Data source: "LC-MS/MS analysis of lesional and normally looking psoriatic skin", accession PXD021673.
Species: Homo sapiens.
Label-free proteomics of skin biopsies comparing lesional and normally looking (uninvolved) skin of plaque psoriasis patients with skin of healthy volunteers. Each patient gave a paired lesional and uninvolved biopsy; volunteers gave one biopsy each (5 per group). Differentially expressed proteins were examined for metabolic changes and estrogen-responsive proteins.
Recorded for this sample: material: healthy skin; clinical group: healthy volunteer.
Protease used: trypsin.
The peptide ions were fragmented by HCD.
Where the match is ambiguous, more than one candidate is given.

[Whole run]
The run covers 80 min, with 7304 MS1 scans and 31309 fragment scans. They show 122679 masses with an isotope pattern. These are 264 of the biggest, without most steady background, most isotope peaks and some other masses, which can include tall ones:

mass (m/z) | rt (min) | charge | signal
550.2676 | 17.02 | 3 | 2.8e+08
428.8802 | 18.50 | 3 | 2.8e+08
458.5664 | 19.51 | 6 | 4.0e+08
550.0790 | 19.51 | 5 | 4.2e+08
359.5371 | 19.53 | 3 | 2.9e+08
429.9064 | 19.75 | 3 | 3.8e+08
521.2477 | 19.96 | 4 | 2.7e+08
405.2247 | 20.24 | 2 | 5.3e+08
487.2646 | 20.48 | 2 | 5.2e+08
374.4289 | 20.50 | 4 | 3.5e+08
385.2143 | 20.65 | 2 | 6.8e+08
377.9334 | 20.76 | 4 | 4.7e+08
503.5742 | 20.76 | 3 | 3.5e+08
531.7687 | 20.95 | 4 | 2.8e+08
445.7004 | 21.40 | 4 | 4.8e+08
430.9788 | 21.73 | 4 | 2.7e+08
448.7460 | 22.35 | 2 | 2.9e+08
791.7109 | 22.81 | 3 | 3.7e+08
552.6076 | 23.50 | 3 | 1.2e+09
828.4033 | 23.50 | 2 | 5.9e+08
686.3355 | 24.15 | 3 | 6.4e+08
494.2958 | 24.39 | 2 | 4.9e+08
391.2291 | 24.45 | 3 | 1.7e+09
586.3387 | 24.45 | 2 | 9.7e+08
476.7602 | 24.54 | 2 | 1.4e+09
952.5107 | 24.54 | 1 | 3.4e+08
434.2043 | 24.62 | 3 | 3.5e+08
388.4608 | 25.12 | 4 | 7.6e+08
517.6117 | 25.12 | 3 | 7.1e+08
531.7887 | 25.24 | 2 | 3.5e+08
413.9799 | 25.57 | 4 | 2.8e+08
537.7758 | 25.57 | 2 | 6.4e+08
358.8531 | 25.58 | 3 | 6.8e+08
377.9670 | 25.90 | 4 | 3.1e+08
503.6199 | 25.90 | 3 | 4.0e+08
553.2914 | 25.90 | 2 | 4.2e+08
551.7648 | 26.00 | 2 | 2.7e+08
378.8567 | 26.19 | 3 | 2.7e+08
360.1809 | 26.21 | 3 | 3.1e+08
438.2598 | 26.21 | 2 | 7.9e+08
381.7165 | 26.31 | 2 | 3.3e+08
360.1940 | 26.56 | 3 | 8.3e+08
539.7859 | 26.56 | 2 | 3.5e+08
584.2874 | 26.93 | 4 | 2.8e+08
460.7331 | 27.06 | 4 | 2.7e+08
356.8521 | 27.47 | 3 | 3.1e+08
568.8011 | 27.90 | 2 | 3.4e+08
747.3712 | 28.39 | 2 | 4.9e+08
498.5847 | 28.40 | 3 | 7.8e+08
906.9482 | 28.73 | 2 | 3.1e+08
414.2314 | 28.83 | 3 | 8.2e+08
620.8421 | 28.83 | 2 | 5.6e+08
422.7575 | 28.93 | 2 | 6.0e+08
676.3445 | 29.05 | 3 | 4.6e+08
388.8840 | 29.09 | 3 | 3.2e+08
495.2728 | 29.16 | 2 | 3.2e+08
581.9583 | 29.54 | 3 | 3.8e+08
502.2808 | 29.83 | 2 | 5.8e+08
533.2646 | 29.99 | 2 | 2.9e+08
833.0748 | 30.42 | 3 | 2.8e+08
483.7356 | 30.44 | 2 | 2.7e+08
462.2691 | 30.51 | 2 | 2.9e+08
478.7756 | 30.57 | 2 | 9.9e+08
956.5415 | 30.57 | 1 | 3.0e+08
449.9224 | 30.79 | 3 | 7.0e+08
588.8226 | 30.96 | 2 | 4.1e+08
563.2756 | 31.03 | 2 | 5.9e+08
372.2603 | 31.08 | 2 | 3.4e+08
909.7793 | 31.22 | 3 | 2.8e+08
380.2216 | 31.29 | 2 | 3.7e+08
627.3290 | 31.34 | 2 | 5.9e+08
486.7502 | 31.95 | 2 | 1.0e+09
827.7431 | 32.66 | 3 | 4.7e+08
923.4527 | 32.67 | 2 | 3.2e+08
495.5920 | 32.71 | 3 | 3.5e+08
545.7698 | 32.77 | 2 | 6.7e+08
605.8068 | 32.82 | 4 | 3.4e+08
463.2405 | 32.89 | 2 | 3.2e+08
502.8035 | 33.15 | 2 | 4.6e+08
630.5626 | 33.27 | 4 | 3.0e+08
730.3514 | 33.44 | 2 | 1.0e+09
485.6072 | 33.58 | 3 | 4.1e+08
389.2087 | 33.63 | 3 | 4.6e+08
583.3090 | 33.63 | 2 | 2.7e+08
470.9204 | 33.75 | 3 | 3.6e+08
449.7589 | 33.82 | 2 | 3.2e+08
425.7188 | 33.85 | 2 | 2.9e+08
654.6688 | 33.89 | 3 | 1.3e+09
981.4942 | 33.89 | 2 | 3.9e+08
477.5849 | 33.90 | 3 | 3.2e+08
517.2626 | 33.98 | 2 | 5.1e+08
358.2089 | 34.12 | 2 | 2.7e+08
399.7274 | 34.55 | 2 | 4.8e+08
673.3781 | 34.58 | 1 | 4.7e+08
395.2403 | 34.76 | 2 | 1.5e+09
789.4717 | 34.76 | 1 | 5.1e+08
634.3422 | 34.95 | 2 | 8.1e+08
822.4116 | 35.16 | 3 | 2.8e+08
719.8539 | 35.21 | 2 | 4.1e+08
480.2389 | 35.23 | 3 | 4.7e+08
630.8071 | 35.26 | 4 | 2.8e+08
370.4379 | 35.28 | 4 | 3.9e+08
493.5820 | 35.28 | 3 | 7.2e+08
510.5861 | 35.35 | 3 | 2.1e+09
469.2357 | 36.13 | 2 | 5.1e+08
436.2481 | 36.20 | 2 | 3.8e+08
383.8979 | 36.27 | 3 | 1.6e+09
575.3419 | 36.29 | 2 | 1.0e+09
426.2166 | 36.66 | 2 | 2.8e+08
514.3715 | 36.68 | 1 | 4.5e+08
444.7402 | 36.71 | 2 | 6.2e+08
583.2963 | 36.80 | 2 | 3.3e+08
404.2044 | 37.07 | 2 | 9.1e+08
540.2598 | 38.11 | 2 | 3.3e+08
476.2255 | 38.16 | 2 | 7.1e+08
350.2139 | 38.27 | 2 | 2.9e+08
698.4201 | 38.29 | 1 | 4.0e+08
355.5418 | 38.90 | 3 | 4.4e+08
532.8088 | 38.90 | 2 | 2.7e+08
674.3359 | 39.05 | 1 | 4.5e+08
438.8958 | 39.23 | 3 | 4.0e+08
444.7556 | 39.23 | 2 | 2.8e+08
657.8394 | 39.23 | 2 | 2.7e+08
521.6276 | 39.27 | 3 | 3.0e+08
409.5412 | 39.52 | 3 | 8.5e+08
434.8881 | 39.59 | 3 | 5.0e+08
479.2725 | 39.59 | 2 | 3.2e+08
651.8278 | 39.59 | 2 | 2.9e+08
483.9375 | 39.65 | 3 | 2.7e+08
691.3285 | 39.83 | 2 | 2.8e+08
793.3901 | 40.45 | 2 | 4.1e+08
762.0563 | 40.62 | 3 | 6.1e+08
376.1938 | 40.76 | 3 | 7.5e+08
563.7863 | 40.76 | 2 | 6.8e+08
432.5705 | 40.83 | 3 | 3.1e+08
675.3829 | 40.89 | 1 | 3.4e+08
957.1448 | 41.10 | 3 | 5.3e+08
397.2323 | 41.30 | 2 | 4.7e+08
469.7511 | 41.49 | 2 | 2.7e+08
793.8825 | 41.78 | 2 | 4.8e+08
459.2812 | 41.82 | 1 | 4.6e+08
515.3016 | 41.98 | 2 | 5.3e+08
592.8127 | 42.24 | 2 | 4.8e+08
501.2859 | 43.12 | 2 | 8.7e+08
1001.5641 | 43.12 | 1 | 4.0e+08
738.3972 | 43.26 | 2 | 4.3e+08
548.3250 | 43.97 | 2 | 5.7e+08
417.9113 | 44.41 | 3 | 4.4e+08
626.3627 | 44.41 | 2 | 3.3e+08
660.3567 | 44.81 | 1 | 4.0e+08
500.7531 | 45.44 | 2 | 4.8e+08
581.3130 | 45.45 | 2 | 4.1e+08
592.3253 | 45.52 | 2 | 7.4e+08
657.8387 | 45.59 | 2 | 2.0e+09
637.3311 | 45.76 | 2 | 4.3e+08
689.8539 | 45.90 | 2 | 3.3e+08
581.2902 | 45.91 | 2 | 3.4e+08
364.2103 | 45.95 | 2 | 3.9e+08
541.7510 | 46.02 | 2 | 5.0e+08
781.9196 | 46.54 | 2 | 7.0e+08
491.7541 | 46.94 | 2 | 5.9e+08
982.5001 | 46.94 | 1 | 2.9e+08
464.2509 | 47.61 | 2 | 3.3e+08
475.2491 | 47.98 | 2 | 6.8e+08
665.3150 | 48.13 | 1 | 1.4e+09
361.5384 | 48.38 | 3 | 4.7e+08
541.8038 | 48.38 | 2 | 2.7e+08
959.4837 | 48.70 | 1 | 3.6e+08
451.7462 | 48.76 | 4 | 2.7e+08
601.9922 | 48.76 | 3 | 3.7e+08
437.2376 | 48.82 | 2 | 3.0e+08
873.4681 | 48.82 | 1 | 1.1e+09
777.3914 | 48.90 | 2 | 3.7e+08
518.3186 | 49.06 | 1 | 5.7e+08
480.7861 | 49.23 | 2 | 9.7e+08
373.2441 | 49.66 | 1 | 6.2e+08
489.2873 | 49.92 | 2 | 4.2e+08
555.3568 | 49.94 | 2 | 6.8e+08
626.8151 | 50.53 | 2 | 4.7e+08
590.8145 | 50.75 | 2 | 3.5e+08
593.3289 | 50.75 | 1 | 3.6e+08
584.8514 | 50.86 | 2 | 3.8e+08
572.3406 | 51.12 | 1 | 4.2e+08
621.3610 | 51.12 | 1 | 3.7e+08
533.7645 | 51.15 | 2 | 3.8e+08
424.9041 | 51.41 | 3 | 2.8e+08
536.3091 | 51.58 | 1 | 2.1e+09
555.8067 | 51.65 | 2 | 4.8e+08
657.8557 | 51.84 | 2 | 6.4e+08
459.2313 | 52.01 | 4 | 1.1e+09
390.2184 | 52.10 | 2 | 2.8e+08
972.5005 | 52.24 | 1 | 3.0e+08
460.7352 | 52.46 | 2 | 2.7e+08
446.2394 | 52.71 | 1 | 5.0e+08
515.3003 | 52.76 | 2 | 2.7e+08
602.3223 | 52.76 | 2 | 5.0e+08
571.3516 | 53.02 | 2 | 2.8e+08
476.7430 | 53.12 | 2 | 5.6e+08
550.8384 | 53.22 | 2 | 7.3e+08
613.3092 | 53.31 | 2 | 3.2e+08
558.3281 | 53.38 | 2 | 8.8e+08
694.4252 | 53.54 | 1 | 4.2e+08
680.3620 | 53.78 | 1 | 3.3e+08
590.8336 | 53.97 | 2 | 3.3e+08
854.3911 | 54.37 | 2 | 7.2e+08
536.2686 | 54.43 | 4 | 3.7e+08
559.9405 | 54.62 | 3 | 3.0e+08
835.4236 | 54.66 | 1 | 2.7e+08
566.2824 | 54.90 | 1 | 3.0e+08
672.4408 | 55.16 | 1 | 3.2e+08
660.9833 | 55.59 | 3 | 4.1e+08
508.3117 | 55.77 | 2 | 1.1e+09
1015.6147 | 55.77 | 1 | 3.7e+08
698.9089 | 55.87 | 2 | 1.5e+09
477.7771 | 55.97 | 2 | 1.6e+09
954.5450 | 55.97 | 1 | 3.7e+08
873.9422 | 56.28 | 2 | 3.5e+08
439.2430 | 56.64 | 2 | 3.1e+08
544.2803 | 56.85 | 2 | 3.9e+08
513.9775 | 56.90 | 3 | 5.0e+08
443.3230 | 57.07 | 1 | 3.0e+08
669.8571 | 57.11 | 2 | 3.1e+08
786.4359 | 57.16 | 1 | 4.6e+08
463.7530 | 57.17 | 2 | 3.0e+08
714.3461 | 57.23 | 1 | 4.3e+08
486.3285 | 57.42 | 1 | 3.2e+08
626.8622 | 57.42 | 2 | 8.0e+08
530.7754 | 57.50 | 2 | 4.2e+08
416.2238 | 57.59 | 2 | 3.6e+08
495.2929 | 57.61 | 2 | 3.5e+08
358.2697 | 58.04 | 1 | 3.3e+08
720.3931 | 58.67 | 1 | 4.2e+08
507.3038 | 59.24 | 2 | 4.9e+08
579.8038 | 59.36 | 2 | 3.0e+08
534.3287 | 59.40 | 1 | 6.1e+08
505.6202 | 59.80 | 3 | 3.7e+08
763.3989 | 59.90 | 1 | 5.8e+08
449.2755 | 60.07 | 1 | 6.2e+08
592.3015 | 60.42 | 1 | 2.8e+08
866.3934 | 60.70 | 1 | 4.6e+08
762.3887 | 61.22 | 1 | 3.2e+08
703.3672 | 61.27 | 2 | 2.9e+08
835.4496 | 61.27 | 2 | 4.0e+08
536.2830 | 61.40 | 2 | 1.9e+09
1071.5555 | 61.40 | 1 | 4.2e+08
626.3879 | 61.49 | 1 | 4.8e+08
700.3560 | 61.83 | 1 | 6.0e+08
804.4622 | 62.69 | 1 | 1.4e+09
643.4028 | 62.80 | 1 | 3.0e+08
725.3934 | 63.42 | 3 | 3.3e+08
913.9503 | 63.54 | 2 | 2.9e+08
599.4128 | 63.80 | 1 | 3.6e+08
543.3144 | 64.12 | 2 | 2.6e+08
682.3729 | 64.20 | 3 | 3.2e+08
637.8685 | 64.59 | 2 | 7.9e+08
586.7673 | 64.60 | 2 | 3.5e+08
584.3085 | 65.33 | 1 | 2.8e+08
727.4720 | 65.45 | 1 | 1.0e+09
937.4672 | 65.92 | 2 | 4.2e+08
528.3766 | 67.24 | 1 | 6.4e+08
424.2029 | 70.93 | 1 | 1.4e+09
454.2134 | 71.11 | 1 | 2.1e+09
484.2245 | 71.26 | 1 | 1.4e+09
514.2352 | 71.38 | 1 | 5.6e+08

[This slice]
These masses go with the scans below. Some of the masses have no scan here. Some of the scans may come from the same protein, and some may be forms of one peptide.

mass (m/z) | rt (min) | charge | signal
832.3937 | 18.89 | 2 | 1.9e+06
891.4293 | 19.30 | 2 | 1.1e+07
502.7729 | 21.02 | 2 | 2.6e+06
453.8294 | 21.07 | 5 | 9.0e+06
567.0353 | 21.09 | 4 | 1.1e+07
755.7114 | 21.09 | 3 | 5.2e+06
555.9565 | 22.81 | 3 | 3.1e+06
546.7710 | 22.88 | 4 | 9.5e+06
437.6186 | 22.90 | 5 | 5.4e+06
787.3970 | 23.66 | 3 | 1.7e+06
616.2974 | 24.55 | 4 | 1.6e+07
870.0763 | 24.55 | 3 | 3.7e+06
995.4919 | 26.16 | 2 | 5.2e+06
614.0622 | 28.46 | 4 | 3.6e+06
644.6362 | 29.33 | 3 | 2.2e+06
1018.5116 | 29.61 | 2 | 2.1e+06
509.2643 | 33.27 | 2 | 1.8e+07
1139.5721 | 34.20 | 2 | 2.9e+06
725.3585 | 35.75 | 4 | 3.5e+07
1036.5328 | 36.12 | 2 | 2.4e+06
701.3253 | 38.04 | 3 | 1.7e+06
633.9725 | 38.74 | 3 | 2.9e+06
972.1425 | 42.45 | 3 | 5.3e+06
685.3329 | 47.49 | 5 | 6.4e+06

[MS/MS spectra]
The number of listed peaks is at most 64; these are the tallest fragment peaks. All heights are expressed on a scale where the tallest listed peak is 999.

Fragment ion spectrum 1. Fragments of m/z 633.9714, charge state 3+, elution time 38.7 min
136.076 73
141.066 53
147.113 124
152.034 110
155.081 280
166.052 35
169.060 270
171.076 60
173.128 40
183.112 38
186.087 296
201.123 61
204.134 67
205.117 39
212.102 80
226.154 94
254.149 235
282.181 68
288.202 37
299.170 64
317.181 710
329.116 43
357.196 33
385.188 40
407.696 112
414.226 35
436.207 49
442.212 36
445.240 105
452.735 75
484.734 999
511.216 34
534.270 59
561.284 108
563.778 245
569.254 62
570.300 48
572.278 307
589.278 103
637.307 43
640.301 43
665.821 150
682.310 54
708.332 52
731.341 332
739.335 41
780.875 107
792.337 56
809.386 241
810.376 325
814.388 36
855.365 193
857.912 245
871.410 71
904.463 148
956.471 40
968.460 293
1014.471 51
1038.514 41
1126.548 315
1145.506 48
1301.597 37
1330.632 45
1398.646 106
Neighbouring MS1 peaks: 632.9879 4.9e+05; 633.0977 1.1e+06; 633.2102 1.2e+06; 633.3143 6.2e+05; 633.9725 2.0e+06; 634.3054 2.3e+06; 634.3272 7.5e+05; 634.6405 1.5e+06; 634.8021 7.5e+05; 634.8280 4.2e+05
Peptide: GQPGVMGFP[+15.9949]GPKGNDGAP[+15.9949]GK (confidence 65%)
Interpreted peaks: 147.113 = y1, 169.060 = b2-NH3, 186.087 = b2, 204.134 = y2, 254.149 = PGV internal, 299.170 = y3-H2O, 317.181 = y3, 385.188 = PGVM internal, 442.212 = PGVMG internal, 445.240 = y5, 563.778 = y12++, 572.278 = y18+++, 589.278 = PGVMGF internal, 637.307 = y13++, 665.821 = y14++, 780.875 = y16++, 809.386 = y17++, 857.912 = y18++, 956.471 = y10, 1126.548 = y12, 1330.632 = y14

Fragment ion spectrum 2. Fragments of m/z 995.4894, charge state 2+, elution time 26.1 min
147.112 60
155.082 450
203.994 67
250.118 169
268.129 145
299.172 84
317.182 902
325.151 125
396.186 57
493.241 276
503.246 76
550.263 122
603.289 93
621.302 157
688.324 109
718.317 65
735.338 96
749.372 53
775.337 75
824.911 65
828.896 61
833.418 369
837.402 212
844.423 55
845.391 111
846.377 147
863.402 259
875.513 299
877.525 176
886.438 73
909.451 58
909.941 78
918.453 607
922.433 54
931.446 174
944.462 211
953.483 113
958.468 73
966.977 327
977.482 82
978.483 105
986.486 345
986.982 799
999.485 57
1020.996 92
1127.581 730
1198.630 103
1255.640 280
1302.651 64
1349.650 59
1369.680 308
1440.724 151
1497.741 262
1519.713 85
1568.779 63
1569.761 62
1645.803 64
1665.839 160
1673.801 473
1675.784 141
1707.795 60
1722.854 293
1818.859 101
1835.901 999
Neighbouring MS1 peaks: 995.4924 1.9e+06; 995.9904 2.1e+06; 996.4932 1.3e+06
Peptide: GPP[+15.9949]GPAGANGAP[+15.9949]GLRGGAGEP[+15.9949]GK (confidence 75%)
Interpreted peaks: 147.112 = y1, 155.082 = b2, 250.118 = b3-H2O, 268.129 = b3, 299.172 = y3-H2O, 317.182 = y3, 325.151 = b4, 396.186 = P[+15.9949]GPAG internal, 493.241 = b6, 503.246 = y5, 550.263 = b7, 603.289 = b8-H2O, 621.302 = b8, 688.324 = y8, 718.317 = b9-NH3, 735.338 = b9, 749.372 = y17++, 775.337 = b10-NH3, 824.911 = y19-NH3++, 828.896 = b20-NH3++, 833.418 = y19++, 837.402 = b20++, 844.423 = y9, 845.391 = b11-H2O, 846.377 = b11-NH3, 863.402 = b11, 909.451 = y21-H2O++, 909.941 = y21-NH3++, 918.453 = y21++, 922.433 = b22++, 958.468 = y22-NH3++, 966.977 = y22++, 986.486 = prec-H2O++, 986.982 = prec-NH3++, 1127.581 = y12, 1255.640 = y14, 1302.651 = b15, 1369.680 = y15, 1440.724 = y16, 1497.741 = y17, 1568.779 = y18, 1645.803 = a20, 1665.839 = y19, 1673.801 = b20, 1722.854 = y20, 1818.859 = y21-NH3, 1835.901 = y21

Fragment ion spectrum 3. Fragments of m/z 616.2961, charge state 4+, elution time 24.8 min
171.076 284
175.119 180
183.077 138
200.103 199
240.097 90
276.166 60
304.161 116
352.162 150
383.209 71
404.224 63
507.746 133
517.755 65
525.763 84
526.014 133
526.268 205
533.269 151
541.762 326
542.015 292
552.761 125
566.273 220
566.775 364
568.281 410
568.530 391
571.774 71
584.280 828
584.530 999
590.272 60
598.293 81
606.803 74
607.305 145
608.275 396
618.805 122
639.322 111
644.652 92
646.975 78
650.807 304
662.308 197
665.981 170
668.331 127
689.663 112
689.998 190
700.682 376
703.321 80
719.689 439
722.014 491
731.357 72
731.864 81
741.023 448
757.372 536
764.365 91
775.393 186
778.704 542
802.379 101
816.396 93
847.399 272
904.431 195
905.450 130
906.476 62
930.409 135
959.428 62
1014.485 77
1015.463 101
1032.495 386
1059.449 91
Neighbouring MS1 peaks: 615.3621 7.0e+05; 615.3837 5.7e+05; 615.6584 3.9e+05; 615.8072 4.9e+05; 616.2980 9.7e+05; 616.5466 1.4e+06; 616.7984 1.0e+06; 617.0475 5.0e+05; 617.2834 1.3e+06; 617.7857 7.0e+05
Peptide: GAP[+15.9949]GPAGPRGAAGEP[+15.9949]GRDGVP[+15.9949]GGP[+15.9949]GMR (confidence 30%)
Interpreted peaks: 175.119 = y1, 200.103 = GAA internal, 352.162 = y7++, 584.280 = y25++++, 584.530 = y25++++ 13C, 590.272 = y6, 598.293 = P[+15.9949]GRDGV internal, 646.975 = y20+++, 650.807 = y13++, 665.981 = y21+++, 689.663 = y22+++, 689.998 = y22+++ 13C, 703.321 = y7, 722.014 = y23+++, 741.023 = y24+++, 778.704 = y25+++, 802.379 = y8, 816.396 = b10-H2O, 905.450 = b11

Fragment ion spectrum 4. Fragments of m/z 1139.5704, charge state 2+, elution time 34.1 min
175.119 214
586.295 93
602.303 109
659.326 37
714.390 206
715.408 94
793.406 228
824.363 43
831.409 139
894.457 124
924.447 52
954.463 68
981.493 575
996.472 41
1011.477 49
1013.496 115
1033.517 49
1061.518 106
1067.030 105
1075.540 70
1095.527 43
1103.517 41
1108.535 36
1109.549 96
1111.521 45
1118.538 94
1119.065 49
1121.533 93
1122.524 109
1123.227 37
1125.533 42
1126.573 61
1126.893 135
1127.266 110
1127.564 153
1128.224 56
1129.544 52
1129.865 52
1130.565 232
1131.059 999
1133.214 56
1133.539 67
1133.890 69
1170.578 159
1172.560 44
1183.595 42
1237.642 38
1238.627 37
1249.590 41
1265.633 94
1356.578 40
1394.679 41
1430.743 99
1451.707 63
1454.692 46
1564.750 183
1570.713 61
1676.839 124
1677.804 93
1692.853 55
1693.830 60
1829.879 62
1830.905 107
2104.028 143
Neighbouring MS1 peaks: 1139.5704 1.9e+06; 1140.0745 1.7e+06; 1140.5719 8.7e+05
Peptide: GAP[+15.9949]GFRGPAGPNGIP[+15.9949]GEKGPAGER (confidence 70%)
Interpreted peaks: 175.119 = y1, 586.295 = y6, 602.303 = b6, 659.326 = b7, 714.390 = y7, 981.493 = b11, 996.472 = y10-NH3, 1013.496 = y10, 1067.030 = y22-NH3++, 1075.540 = y22++, 1095.527 = b12, 1109.549 = y11-NH3, 1126.573 = y11, 1130.565 = prec-H2O++, 1131.059 = prec-NH3++, 1183.595 = y12, 1237.642 = a14, 1265.633 = b14, 1394.679 = y14, 1451.707 = y15, 1564.750 = b17, 1676.839 = y18, 1692.853 = b18, 1829.879 = b20-NH3, 2104.028 = b23

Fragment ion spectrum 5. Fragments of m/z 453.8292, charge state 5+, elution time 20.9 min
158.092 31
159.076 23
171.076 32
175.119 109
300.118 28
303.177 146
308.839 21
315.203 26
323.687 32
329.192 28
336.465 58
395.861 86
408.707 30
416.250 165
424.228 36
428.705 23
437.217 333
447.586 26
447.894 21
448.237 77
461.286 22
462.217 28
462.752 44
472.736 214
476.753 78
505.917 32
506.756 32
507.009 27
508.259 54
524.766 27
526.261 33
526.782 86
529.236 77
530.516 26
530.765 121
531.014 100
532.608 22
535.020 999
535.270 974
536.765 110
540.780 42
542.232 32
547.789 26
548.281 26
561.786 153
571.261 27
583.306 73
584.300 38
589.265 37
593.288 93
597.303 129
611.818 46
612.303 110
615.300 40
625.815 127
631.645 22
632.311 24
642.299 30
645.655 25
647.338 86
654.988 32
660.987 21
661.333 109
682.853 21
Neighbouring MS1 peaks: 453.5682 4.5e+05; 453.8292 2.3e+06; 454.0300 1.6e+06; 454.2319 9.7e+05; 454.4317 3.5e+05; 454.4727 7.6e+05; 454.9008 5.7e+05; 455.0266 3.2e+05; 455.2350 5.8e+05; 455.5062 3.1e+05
Peptide: GAP[+15.9949]GERGRP[+15.9949]GLP[+15.9949]GAAGARGNDGAR (confidence 35%)
Interpreted peaks: 158.092 = y1-NH3, 175.119 = y1, 300.118 = P[+15.9949]GE internal, 303.177 = y3, 395.861 = y13+++, 408.707 = y8++, 428.705 = y9-NH3++, 437.217 = y9++, 472.736 = y10++, 508.259 = y11++, 536.765 = y12++, 540.780 = b11++, 571.261 = y6-H2O, 589.265 = y6, 593.288 = y13++, 597.303 = b12++, 625.815 = b13++, 654.988 = b21+++, 661.333 = b14++

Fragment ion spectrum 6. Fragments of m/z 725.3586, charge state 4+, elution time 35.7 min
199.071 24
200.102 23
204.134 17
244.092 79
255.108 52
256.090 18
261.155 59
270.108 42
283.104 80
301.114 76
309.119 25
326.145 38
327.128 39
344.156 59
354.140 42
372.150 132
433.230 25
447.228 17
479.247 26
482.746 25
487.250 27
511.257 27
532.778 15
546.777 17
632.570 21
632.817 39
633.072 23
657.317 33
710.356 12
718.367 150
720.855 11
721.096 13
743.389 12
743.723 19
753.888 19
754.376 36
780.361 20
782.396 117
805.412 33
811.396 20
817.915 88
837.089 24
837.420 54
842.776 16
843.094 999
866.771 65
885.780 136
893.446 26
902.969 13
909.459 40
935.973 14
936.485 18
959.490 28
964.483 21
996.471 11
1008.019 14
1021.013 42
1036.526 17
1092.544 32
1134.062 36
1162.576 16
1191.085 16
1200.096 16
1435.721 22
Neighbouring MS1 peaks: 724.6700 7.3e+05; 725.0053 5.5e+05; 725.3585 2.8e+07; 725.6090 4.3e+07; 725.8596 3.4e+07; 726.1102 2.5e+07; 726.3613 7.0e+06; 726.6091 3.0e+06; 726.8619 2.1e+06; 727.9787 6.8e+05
Peptide: GDAGAP[+15.9949]GERGPP[+15.9949]GLAGAP[+15.9949]GLRGGAGPP[+15.9949]GPEGGK (confidence 70%)
Interpreted peaks: 200.102 = AGA internal, 204.134 = y2, 244.092 = b3, 261.155 = y3, 283.104 = b4-H2O, 301.114 = b4, 344.156 = a5, 354.140 = b5-H2O, 372.150 = b5, 479.247 = y16+++, 487.250 = y5, 657.317 = y7, 718.367 = y16++, 720.855 = prec-H2O++++, 721.096 = prec-NH3++++, 743.389 = y25+++, 743.723 = y25+++ 13C, 753.888 = y17++, 754.376 = y8, 780.361 = b18-NH3++, 782.396 = y18++, 805.412 = y27+++, 811.396 = y9, 817.915 = y19++, 843.094 = y28+++, 866.771 = y29+++, 885.780 = y30+++, 902.969 = y21++, 909.459 = y31+++, 959.490 = y22++, 996.471 = y12, 1008.019 = y23++, 1036.526 = y24++, 1435.721 = y16

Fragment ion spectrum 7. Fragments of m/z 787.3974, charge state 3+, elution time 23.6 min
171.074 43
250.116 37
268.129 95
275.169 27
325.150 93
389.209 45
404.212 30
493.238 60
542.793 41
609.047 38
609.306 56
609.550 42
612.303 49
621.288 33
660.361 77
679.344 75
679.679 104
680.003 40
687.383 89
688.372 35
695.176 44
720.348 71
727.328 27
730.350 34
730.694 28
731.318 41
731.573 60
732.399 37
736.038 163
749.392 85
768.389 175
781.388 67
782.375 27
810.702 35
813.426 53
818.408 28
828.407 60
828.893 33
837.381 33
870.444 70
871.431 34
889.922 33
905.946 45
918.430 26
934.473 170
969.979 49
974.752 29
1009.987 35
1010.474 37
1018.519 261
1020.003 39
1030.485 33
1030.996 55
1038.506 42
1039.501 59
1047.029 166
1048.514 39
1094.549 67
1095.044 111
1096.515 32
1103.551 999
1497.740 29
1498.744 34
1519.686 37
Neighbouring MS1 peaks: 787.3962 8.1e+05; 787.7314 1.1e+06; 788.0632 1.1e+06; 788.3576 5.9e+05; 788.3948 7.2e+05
Peptide: GPP[+15.9949]GPAGANGAP[+15.9949]GLRGGAGEP[+15.9949]GKNGAK (confidence 40%)
Interpreted peaks: 171.074 = P[+15.9949]G internal, 250.116 = b3-H2O, 268.129 = b3, 275.169 = y3, 325.150 = b4, 389.209 = y4, 493.238 = b6, 621.288 = b8, 687.383 = y7, 736.038 = y25+++, 749.392 = y16++, 768.389 = y26+++, 781.388 = prec-H2O+++, 813.426 = y18++, 828.407 = b20-H2O++, 828.893 = b20-NH3++, 870.444 = y19++, 905.946 = y20++, 934.473 = y21++, 969.979 = y22++, 1009.987 = y23-NH3++, 1018.519 = y23++, 1038.506 = y24-NH3++, 1047.029 = y24++, 1094.549 = y25-H2O++, 1095.044 = y25-NH3++, 1103.551 = y25++

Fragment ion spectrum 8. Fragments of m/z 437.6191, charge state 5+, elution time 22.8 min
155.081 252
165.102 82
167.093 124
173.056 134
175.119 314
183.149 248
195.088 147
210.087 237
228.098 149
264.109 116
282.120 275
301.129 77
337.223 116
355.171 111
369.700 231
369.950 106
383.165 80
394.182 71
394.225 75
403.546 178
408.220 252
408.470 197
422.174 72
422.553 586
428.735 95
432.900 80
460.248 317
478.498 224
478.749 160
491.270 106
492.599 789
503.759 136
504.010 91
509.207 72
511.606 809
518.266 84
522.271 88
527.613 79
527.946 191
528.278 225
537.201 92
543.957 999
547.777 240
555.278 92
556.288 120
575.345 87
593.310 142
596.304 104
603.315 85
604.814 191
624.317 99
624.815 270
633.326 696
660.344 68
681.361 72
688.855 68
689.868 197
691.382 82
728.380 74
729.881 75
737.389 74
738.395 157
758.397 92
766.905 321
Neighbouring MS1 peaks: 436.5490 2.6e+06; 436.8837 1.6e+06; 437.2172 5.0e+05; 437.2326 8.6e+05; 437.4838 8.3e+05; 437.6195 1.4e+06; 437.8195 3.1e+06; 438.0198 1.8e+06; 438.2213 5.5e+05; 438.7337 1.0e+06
Peptide: DGTSGHPGPIGPP[+15.9949]GPRGNRGER (confidence 30%)
Interpreted peaks: 155.081 = PG internal, 167.093 = GH-CO internal, 173.056 = b2, 175.119 = y1, 195.088 = GH internal, 264.109 = SGH-H2O internal, 282.120 = SGH internal, 383.165 = TSGH internal, 403.546 = y11+++, 422.553 = y12+++, 460.248 = y13+++, 492.599 = y14+++, 511.606 = y15+++, 537.201 = b6-H2O, 543.957 = y16+++, 547.777 = y10-NH3++, 556.288 = y10++, 596.304 = y11-NH3++, 604.814 = y11++, 624.317 = y12-H2O++, 624.815 = y12-NH3++, 633.326 = y12++, 681.361 = y13-NH3++, 689.868 = y13++, 729.881 = y14-NH3++, 738.395 = y14++, 758.397 = y15-NH3++, 766.905 = y15++

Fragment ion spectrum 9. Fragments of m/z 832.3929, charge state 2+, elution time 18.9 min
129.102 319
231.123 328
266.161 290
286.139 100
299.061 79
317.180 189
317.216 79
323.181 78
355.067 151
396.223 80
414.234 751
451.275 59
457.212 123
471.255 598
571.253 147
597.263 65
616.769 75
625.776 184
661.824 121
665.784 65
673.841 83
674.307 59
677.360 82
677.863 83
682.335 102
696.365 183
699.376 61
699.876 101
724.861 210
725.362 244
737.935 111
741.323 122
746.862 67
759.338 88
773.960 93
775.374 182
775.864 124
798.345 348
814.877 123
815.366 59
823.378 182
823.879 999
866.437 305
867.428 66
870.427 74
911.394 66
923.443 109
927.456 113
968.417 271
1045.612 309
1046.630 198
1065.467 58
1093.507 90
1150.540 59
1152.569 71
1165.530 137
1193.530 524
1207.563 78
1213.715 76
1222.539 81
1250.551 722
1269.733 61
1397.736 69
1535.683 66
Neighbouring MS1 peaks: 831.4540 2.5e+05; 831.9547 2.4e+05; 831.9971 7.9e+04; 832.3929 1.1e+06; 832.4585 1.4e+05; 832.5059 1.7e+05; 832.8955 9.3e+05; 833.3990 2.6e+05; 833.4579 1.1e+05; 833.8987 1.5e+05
Peptide: NGERGGP[+15.9949]GGP[+15.9949]GPQGPP[+15.9949]GK (confidence 75%)
Interpreted peaks: 129.102 = y1-H2O, 317.180 = y3, 396.223 = y4-H2O, 414.234 = y4, 457.212 = b4, 471.255 = y5, 571.253 = b6, 597.263 = b13++, 616.769 = b14-H2O++, 625.776 = b14++, 665.784 = b15-NH3++, 674.307 = b15++, 682.335 = y15++, 696.365 = y7, 741.323 = b8, 746.862 = y16++, 759.338 = b17++, 775.374 = y17++, 798.345 = b9, 823.378 = prec-H2O++, 823.879 = prec-NH3++, 866.437 = y9, 911.394 = b10, 923.443 = y10, 968.417 = b11, 1065.467 = b12, 1093.507 = y12, 1150.540 = y13, 1165.530 = a13, 1193.530 = b13, 1207.563 = y14, 1250.551 = b14

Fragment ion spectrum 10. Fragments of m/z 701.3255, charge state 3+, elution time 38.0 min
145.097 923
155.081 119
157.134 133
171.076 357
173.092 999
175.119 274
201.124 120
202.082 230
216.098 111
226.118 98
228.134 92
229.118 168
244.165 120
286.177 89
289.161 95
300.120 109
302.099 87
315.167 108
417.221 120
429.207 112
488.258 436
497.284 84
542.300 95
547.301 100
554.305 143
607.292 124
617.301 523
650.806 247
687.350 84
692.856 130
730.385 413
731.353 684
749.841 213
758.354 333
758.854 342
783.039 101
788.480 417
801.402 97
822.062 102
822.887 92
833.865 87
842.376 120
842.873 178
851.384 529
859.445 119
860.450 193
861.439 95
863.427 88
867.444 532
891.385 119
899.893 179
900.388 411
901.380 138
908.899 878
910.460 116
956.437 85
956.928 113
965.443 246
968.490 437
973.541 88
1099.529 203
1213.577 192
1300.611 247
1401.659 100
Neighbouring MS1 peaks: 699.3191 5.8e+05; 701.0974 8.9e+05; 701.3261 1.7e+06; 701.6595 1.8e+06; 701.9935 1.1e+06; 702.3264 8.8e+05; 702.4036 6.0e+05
Peptide: TAIDGENTSNMTHLEAQNR (confidence 99%)
Interpreted peaks: 145.097 = a2, 155.081 = b2-H2O, 173.092 = b2, 175.119 = y1, 201.124 = ID-CO internal, 202.082 = SN internal, 216.098 = NT internal, 229.118 = ID internal, 286.177 = b3, 289.161 = y2, 302.099 = DGE internal, 417.221 = y3, 488.258 = y4, 607.292 = y10++, 617.301 = y5, 650.806 = y11++, 730.385 = y6, 749.841 = y13-NH3++, 758.354 = y13++, 758.854 = y13++ 13C, 842.376 = y15-H2O++, 842.873 = y15-NH3++, 851.384 = y15++, 867.444 = y7, 899.893 = y16-H2O++, 900.388 = y16-NH3++, 908.899 = y16++, 956.437 = y17-H2O++, 956.928 = y17-NH3++, 965.443 = y17++, 968.490 = y8, 1099.529 = y9, 1213.577 = y10, 1300.611 = y11, 1401.659 = y12

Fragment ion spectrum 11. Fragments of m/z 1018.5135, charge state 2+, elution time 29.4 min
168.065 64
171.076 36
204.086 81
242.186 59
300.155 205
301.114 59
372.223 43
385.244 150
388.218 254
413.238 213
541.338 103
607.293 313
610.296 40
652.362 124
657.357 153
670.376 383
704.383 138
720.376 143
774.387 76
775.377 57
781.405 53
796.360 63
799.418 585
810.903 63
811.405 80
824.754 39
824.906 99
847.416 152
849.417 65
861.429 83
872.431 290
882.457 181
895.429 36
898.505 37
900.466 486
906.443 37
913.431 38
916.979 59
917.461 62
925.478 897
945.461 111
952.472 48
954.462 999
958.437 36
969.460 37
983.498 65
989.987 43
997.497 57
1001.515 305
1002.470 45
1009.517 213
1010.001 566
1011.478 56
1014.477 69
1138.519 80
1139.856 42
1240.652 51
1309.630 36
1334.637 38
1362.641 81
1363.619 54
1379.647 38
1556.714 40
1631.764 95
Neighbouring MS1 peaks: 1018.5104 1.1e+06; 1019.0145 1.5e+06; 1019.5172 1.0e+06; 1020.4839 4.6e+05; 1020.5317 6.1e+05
Peptide: GEP[+15.9949]GPRGERGEAGIP[+15.9949]GVP[+15.9949]GAK (confidence 65%)
Interpreted peaks: 388.218 = y4, 610.296 = b6, 657.357 = y7, 775.377 = b16++, 796.360 = b8, 824.906 = b17++, 872.431 = b18-H2O++, 898.505 = y10, 916.979 = y19-NH3++, 925.478 = y19++, 945.461 = b20++, 952.472 = b9, 989.987 = y20++, 1009.517 = prec-H2O++, 1010.001 = prec-NH3++, 1138.519 = b11, 1240.652 = y13, 1362.641 = b14-NH3, 1379.647 = b14, 1631.764 = b17-NH3

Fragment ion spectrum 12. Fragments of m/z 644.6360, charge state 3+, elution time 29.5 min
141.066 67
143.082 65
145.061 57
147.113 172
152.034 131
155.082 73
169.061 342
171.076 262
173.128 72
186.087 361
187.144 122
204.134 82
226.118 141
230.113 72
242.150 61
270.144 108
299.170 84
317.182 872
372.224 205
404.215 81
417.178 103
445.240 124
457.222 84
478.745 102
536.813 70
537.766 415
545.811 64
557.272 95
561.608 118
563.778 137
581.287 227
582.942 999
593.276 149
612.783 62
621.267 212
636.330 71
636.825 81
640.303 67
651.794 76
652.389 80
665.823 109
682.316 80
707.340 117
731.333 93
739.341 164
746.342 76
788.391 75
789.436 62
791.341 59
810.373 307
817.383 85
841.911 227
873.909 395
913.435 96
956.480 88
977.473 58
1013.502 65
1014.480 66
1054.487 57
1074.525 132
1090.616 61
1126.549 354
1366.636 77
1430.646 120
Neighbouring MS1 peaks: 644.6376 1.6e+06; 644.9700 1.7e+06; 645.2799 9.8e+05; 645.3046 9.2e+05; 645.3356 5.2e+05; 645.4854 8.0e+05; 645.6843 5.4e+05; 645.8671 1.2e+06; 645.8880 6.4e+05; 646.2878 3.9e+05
Peptide: GQP[+15.9949]GVM[+15.9949]GFP[+15.9949]GPKGNDGAP[+15.9949]GK (confidence 75%)
Interpreted peaks: 147.113 = y1, 169.061 = b2-NH3, 186.087 = b2, 204.134 = y2, 270.144 = P[+15.9949]GV internal, 299.170 = y3-H2O, 317.182 = y3, 417.178 = P[+15.9949]GVM[+15.9949] internal, 445.240 = y5, 478.745 = y10++, 563.778 = y12++, 582.942 = y18+++, 621.267 = P[+15.9949]GVM[+15.9949]GF internal, 665.823 = y14++, 707.340 = y15-CH4SO++, 731.333 = y8, 739.341 = y15++, 817.383 = y17++, 841.911 = y18-CH4SO++, 873.909 = y18++, 956.480 = y10, 1013.502 = y11, 1126.549 = y12

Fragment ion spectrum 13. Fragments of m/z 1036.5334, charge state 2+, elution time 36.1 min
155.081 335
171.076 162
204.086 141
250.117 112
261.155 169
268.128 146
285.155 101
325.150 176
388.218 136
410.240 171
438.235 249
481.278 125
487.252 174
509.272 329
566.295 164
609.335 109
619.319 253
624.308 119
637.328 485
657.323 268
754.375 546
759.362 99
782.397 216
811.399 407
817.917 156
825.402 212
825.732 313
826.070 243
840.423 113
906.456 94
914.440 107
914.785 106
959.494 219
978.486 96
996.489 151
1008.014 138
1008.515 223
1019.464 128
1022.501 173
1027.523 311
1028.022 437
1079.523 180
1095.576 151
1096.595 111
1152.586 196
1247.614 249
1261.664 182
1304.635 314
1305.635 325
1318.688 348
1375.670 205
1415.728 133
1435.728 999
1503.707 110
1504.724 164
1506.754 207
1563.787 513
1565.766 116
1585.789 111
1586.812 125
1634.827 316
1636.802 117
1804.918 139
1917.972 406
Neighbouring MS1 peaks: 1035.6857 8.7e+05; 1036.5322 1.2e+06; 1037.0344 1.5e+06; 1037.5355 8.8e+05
Peptide: GPP[+15.9949]GLAGAP[+15.9949]GLRGGAGPP[+15.9949]GPEGGK (confidence 75%)
Interpreted peaks: 155.081 = b2, 171.076 = P[+15.9949]G internal, 250.117 = b3-H2O, 261.155 = y3, 268.128 = b3, 325.150 = b4, 410.240 = a5, 438.235 = b5, 481.278 = a6, 487.252 = y5, 509.272 = b6, 566.295 = b7, 609.335 = a8, 619.319 = b8-H2O, 637.328 = b8, 657.323 = y7, 754.375 = y8, 782.397 = y18++, 811.399 = y9, 817.917 = y19++, 906.456 = b21++, 959.494 = y22++, 996.489 = y12, 1008.014 = y23++, 1008.515 = y23++ 13C, 1027.523 = prec-H2O++, 1028.022 = prec-NH3++, 1152.586 = y13, 1261.664 = b15, 1305.635 = y15-NH3, 1318.688 = b16, 1415.728 = b17, 1435.728 = y16, 1506.754 = y17, 1563.787 = y18, 1585.789 = b19, 1634.827 = y19, 1804.918 = y21, 1917.972 = y22

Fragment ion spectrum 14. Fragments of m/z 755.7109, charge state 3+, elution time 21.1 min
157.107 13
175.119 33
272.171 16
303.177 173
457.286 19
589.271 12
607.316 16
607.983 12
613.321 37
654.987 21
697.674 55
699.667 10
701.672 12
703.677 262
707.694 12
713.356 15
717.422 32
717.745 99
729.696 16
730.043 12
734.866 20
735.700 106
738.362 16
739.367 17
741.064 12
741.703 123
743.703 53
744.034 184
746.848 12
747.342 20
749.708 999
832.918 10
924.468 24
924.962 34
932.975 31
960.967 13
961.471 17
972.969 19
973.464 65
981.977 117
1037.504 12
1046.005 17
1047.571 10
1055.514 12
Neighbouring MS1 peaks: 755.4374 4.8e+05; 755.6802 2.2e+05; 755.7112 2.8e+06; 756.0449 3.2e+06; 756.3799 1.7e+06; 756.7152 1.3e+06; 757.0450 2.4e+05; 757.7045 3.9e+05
Peptide: GAP[+15.9949]GERGRP[+15.9949]GLP[+15.9949]GAAGARGNDGAR (confidence 35%)
Interpreted peaks: 157.107 = y1-H2O, 175.119 = y1, 303.177 = y3, 589.271 = y6, 734.866 = y16++, 749.708 = prec-H2O+++, 832.918 = y18-NH3++, 924.468 = b20++, 924.962 = b20++ 13C, 972.969 = b21-H2O++, 973.464 = b21-NH3++, 981.977 = b21++, 1037.504 = b23-NH3++, 1046.005 = b23++

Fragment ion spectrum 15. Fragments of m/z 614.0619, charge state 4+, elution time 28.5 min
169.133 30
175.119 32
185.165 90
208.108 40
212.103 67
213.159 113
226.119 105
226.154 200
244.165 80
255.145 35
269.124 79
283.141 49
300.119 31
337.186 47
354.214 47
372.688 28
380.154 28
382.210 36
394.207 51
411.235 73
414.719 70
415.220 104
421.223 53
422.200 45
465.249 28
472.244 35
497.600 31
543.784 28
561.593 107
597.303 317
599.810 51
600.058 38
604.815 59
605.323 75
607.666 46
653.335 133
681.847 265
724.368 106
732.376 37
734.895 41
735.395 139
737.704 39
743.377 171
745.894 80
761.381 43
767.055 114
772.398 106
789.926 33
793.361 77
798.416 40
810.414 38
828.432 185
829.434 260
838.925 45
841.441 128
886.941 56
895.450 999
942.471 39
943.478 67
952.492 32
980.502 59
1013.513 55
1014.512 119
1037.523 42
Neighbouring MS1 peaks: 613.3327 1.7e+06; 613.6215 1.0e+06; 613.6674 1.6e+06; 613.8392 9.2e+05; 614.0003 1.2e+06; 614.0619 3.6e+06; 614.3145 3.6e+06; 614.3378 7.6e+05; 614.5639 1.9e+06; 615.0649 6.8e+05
Peptide: GPAGPNGIP[+15.9949]GEKGPAGERGAP[+15.9949]GPAGPR (confidence 55%); GPAGPNGIP[+15.9949]GEKGPAGERGAPGP[+15.9949]AGPR (confidence 10%)
These differ only in where the modification sits.
Interpreted peaks (top candidate): 175.119 = y1, 208.108 = b3-H2O, 212.103 = PN internal, 226.119 = b3, 255.145 = y2-NH3, 269.124 = GPN internal, 283.141 = b4, 300.119 = P[+15.9949]GE internal, 354.214 = KGPA internal, 382.210 = PNGI internal, 497.600 = y16+++, 597.303 = y19+++, 599.810 = y26++++, 600.058 = y26++++ 13C, 604.815 = y13++, 653.335 = y14++, 681.847 = y15++, 724.368 = y23+++, 743.377 = y24+++, 745.894 = y16++, 767.055 = y25+++, 810.414 = y17++, 838.925 = y18++, 886.941 = y19-NH3++, 895.450 = y19++, 943.478 = y20-NH3++, 980.502 = y21++, 1037.523 = y22++

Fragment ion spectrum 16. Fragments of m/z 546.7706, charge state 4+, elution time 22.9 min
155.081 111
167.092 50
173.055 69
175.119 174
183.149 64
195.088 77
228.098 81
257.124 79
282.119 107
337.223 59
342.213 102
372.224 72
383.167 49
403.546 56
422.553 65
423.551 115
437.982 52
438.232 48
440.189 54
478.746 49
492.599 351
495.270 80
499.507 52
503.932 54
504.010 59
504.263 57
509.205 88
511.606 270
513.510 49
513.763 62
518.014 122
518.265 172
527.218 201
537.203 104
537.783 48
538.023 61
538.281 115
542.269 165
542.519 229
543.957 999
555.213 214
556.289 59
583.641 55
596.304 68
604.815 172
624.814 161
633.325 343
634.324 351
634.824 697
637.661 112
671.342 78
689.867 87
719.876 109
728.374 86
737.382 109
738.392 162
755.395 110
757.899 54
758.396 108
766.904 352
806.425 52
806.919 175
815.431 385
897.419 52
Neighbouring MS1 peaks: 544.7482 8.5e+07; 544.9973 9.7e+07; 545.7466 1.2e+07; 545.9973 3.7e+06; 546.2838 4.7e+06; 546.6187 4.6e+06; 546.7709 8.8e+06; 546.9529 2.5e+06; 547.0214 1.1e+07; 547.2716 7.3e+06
Peptide: DGTSGHPGPIGPP[+15.9949]GPRGNRGER (confidence 30%)
Interpreted peaks: 155.081 = PG internal, 167.092 = GH-CO internal, 173.055 = b2, 175.119 = y1, 195.088 = GH internal, 282.119 = SGH internal, 383.167 = TSGH internal, 403.546 = y11+++, 422.553 = y12+++, 492.599 = y14+++, 511.606 = y15+++, 518.014 = y21++++, 518.265 = y21++++ 13C, 527.218 = a6, 537.203 = b6-H2O, 542.269 = prec-H2O++++, 542.519 = prec-NH3++++, 543.957 = y16+++, 555.213 = b6, 556.289 = y10++, 596.304 = y11-NH3++, 604.815 = y11++, 624.814 = y12-NH3++, 633.325 = y12++, 637.661 = y19+++, 671.342 = y20+++, 689.867 = y13++, 738.392 = y14++, 757.899 = y15-H2O++, 758.396 = y15-NH3++, 766.904 = y15++, 806.425 = y16-H2O++, 806.919 = y16-NH3++, 815.431 = y16++

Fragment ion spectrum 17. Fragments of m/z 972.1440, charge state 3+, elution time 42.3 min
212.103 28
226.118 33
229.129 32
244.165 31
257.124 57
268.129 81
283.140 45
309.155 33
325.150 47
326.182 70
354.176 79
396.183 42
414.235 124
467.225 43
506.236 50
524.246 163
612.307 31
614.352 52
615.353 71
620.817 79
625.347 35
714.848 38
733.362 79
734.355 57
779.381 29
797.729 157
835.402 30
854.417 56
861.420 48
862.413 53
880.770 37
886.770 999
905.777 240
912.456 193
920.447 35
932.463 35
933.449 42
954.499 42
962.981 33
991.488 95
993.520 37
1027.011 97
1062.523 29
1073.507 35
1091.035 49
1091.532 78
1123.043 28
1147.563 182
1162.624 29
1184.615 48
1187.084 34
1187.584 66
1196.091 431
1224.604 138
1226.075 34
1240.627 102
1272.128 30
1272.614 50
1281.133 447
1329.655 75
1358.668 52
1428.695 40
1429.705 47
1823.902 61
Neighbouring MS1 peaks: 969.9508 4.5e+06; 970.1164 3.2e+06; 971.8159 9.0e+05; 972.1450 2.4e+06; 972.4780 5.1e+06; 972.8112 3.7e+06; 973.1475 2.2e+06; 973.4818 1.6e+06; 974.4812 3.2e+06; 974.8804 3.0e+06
Peptide: GAAGPP[+15.9949]GPP[+15.9949]GAAGTPGLQGMP[+15.9949]GERGGLGSP[+15.9949]GPK (confidence 75%)
Interpreted peaks: 226.118 = AGP internal, 229.129 = a4, 244.165 = y2, 257.124 = b4, 268.129 = GPP[+15.9949] internal, 325.150 = GPP[+15.9949]G internal, 326.182 = a5, 354.176 = b5, 414.235 = y4, 467.225 = b6, 506.236 = b7-H2O, 524.246 = b7, 612.307 = y13-NH3++, 620.817 = y13++, 714.848 = y15++, 734.355 = b9, 862.413 = b11, 905.777 = y30+++, 912.456 = y19++, 933.449 = b12, 962.981 = y20++, 991.488 = y21++, 1027.011 = y22++, 1062.523 = y23++, 1073.507 = b14-H2O, 1091.035 = y24++, 1091.532 = y24++ 13C, 1147.563 = y25++, 1187.084 = y26-H2O++, 1187.584 = y26-NH3++, 1196.091 = y26++, 1224.604 = y27++, 1240.627 = y13, 1272.128 = y28-H2O++, 1272.614 = y28-NH3++, 1281.133 = y28++, 1329.655 = y29++, 1358.668 = b17, 1428.695 = y15, 1429.705 = y15 13C, 1823.902 = y19

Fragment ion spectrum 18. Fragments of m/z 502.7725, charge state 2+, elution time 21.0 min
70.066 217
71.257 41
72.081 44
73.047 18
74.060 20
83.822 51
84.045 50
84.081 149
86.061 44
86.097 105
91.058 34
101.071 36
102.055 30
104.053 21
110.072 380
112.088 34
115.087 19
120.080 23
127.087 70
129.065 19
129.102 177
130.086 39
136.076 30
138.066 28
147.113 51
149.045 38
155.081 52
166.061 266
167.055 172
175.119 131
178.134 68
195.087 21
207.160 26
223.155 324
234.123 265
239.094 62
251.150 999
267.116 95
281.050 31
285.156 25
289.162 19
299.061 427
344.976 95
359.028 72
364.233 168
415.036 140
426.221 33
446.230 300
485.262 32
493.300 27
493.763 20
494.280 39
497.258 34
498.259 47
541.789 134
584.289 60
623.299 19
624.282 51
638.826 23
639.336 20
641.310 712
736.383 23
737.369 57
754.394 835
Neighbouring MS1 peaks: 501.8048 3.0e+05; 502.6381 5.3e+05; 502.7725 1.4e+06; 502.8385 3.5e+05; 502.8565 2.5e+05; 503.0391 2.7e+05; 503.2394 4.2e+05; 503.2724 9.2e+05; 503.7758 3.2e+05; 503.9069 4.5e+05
Peptide: LHIGSAHNR (confidence 99%)
Interpreted peaks: 86.097 = immonium L/I, 110.072 = immonium H, 112.088 = immonium R-NH3, 175.119 = y1, 223.155 = a2, 251.150 = b2, 289.162 = y2, 364.233 = b3, 426.221 = y3, 446.230 = y8++, 493.763 = prec-H2O++, 497.258 = y4, 584.289 = y5, 623.299 = y6-H2O, 624.282 = y6-NH3, 641.310 = y6, 736.383 = y7-H2O, 737.369 = y7-NH3, 754.394 = y7

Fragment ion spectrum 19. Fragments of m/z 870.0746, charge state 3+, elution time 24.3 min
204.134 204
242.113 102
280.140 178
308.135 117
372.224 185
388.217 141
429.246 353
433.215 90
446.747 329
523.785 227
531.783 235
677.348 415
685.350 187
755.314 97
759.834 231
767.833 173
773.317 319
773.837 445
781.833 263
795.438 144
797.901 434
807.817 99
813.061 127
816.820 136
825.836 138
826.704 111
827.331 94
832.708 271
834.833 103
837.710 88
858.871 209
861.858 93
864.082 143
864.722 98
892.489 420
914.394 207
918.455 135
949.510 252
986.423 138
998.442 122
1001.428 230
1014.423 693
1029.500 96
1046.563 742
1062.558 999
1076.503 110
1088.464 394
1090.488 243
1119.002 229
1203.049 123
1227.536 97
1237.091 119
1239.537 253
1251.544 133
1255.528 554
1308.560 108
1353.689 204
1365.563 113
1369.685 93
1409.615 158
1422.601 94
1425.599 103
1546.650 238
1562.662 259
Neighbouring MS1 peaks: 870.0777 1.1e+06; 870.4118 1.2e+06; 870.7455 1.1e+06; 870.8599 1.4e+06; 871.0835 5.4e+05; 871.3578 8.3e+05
Peptide: GDRGENGSP[+15.9949]GAP[+15.9949]GAP[+15.9949]GHPGPP[+15.9949]GPVGPAGK (confidence 25%); GDRGENGSP[+15.9949]GAP[+15.9949]GAPGHP[+15.9949]GPP[+15.9949]GPVGPAGK (confidence 10%)
These differ only in where the modification sits.
Interpreted peaks (top candidate): 204.134 = y2, 242.113 = P[+15.9949]GA internal, 308.135 = P[+15.9949]GH internal, 372.224 = y4, 429.246 = y5, 446.747 = y10++, 523.785 = y12++, 677.348 = y15++, 755.314 = b8-H2O, 773.317 = b8, 781.833 = b17++, 795.438 = y9, 797.901 = y18++, 858.871 = b19++, 892.489 = y10, 918.455 = y21++, 949.510 = y11, 986.423 = a11, 1014.423 = b11, 1046.563 = y12, 1090.488 = b24++, 1119.002 = b25++, 1203.049 = b27++, 1227.536 = a14, 1255.528 = b14, 1353.689 = y15, 1425.599 = b16, 1562.662 = b17

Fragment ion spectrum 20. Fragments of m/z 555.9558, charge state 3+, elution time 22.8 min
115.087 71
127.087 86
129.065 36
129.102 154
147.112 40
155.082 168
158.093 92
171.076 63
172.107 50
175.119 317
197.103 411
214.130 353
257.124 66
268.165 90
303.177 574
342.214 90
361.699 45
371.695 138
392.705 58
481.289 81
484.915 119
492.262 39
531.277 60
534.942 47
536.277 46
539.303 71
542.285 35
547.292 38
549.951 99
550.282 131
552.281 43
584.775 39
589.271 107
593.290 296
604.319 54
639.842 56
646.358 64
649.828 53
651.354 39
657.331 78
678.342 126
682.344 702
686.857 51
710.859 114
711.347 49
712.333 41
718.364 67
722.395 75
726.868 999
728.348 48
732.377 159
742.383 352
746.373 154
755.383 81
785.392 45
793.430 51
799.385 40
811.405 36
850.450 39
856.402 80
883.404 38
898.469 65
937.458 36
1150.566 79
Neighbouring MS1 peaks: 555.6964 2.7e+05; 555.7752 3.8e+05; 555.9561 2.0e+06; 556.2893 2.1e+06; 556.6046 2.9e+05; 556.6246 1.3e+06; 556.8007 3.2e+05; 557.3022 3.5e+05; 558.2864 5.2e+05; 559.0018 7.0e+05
Peptide: GRPGLP[+15.9949]GAAGARGNDGAR (confidence 75%)
Interpreted peaks: 127.087 = PG-CO internal, 129.065 = GA internal, 155.082 = PG internal, 158.093 = y1-NH3, 171.076 = P[+15.9949]G internal, 175.119 = y1, 197.103 = b2-NH3, 214.130 = b2, 257.124 = GAAG internal, 268.165 = PGL internal, 303.177 = y3, 361.699 = b8++, 481.289 = b5, 484.915 = y16+++, 539.303 = b12++, 549.951 = prec-H2O+++, 550.282 = prec-NH3+++, 584.775 = y13-NH3++, 589.271 = y6, 593.290 = y13++, 649.828 = y14++, 651.354 = b7, 678.342 = y15++, 682.344 = b15++, 710.859 = b16++, 718.364 = y16-NH3++, 722.395 = b8, 726.868 = y16++, 728.348 = y7-NH3, 746.373 = b17++, 793.430 = b9, 799.385 = y8-NH3, 850.450 = b10, 856.402 = y9-NH3

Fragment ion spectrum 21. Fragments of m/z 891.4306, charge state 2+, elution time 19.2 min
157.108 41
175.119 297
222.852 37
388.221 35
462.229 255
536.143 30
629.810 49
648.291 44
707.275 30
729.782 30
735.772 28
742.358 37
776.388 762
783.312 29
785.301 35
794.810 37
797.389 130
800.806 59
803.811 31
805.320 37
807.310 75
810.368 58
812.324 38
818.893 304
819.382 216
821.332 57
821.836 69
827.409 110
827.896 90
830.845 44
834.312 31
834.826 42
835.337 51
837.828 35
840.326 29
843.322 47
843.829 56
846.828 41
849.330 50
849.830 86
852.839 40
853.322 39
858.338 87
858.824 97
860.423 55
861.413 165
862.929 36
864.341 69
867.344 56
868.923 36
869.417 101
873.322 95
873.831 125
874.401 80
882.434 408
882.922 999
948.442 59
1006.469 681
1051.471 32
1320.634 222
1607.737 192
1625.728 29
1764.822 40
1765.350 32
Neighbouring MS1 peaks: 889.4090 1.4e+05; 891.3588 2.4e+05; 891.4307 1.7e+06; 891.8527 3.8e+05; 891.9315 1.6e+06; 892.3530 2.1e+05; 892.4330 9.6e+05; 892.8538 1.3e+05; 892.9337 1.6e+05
Peptide: GAP[+15.9949]GPQGPRGDKGETGER (confidence 70%)
Interpreted peaks: 157.108 = y1-H2O, 175.119 = y1, 462.229 = y4, 629.810 = y12++, 648.291 = y6, 742.358 = y14++, 776.388 = y7, 818.893 = y16-NH3++, 827.409 = y16++, 862.929 = y17++, 874.401 = b10-NH3, 882.434 = prec-H2O++, 882.922 = prec-NH3++, 948.442 = y9, 1006.469 = b11, 1320.634 = b14, 1607.737 = b17

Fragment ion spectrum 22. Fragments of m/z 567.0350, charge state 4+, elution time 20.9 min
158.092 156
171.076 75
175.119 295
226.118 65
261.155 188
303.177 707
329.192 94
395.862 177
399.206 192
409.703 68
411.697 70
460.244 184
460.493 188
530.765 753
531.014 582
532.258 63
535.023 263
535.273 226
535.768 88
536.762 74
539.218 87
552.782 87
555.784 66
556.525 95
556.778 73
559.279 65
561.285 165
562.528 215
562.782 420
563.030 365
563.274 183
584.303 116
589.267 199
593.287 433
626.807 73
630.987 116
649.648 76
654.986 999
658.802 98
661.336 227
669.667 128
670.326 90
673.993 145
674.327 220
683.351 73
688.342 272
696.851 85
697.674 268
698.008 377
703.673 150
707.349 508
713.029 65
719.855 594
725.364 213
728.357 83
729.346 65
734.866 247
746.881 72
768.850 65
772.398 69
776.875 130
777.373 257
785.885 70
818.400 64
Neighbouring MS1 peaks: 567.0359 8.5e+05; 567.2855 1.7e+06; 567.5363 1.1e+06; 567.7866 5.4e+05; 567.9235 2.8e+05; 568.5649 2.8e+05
Peptide: GAP[+15.9949]GERGRP[+15.9949]GLP[+15.9949]GAAGARGNDGAR (confidence 60%)
Interpreted peaks: 158.092 = y1-NH3, 171.076 = P[+15.9949]G internal, 175.119 = y1, 303.177 = y3, 395.862 = y13+++, 399.206 = b8++, 535.023 = y22++++, 535.273 = y22++++ 13C, 536.762 = y12++, 552.782 = y23++++, 561.285 = y18+++, 562.528 = prec-H2O++++, 562.782 = prec-NH3++++, 563.030 = prec-NH3++++ 13C, 589.267 = y6, 593.287 = y13++, 654.986 = b21+++, 661.336 = b14++, 673.993 = b22+++, 674.327 = b22+++ 13C, 688.342 = b15-NH3++, 696.851 = b15++, 697.674 = b23+++, 698.008 = b23+++ 13C, 713.029 = y22+++, 725.364 = b16++, 734.866 = y16++

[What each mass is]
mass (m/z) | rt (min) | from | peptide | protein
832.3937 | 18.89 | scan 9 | NGERGGP[+15.9949]GGP[+15.9949]GPQGPP[+15.9949]GK (uncertain) | COL3A1, if the peptide is right
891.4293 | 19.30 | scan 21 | GAP[+15.9949]GPQGPRGDKGETGER (uncertain) | COL3A1, if the peptide is right
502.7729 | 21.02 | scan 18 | LHIGSAHNR | PDLIM1
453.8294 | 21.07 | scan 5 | GAP[+15.9949]GERGRP[+15.9949]GLP[+15.9949]GAAGARGNDGAR (only a guess) | COL3A1, if the peptide is right
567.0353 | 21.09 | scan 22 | GAP[+15.9949]GERGRP[+15.9949]GLP[+15.9949]GAAGARGNDGAR (uncertain) | COL3A1, if the peptide is right
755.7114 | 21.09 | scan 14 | GAP[+15.9949]GERGRP[+15.9949]GLP[+15.9949]GAAGARGNDGAR (only a guess) | COL3A1, if the peptide is right
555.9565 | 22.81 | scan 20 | GRPGLP[+15.9949]GAAGARGNDGAR (uncertain) | COL3A1, if the peptide is right
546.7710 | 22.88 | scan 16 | DGTSGHPGPIGPP[+15.9949]GPRGNRGER (only a guess) | COL3A1, if the peptide is right
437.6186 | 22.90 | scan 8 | DGTSGHPGPIGPP[+15.9949]GPRGNRGER (only a guess) | COL3A1, if the peptide is right
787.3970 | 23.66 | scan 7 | GPP[+15.9949]GPAGANGAP[+15.9949]GLRGGAGEP[+15.9949]GKNGAK (only a guess) | COL3A1, if the peptide is right
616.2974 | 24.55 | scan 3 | GAP[+15.9949]GPAGPRGAAGEP[+15.9949]GRDGVP[+15.9949]GGP[+15.9949]GMR (only a guess) | COL3A1, if the peptide is right
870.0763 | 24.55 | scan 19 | GDRGENGSP[+15.9949]GAP[+15.9949]GAP[+15.9949]GHPGPP[+15.9949]GPVGPAGK (only a guess) | COL3A1, if the peptide is right
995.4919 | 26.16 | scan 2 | GPP[+15.9949]GPAGANGAP[+15.9949]GLRGGAGEP[+15.9949]GK (uncertain) | COL3A1, if the peptide is right
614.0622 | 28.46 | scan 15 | GPAGPNGIP[+15.9949]GEKGPAGERGAP[+15.9949]GPAGPR (uncertain) | COL3A1, if the peptide is right
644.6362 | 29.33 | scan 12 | GQP[+15.9949]GVM[+15.9949]GFP[+15.9949]GPKGNDGAP[+15.9949]GK (uncertain) | COL3A1, if the peptide is right
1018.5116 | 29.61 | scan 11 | GEP[+15.9949]GPRGERGEAGIP[+15.9949]GVP[+15.9949]GAK (uncertain) | COL3A1, if the peptide is right
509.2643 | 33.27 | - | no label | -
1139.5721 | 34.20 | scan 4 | GAP[+15.9949]GFRGPAGPNGIP[+15.9949]GEKGPAGER (uncertain) | COL3A1, if the peptide is right
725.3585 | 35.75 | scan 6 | GDAGAP[+15.9949]GERGPP[+15.9949]GLAGAP[+15.9949]GLRGGAGPP[+15.9949]GPEGGK (uncertain) | COL3A1, if the peptide is right
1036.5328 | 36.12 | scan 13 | GPP[+15.9949]GLAGAP[+15.9949]GLRGGAGPP[+15.9949]GPEGGK (uncertain) | COL3A1, if the peptide is right
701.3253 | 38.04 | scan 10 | TAIDGENTSNMTHLEAQNR | PDLIM1
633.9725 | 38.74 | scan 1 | GQPGVMGFP[+15.9949]GPKGNDGAP[+15.9949]GK (uncertain) | COL3A1, if the peptide is right
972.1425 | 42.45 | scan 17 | GAAGPP[+15.9949]GPP[+15.9949]GAAGTPGLQGMP[+15.9949]GERGGLGSP[+15.9949]GPK (uncertain) | COL3A1, if the peptide is right
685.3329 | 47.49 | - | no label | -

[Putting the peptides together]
- Scans 10 and 18: 2 peptides of PDZ and LIM domain protein 1 (PDLIM1, O00151). These scans cover residues 51-69 and 114-122 of its 329 residues.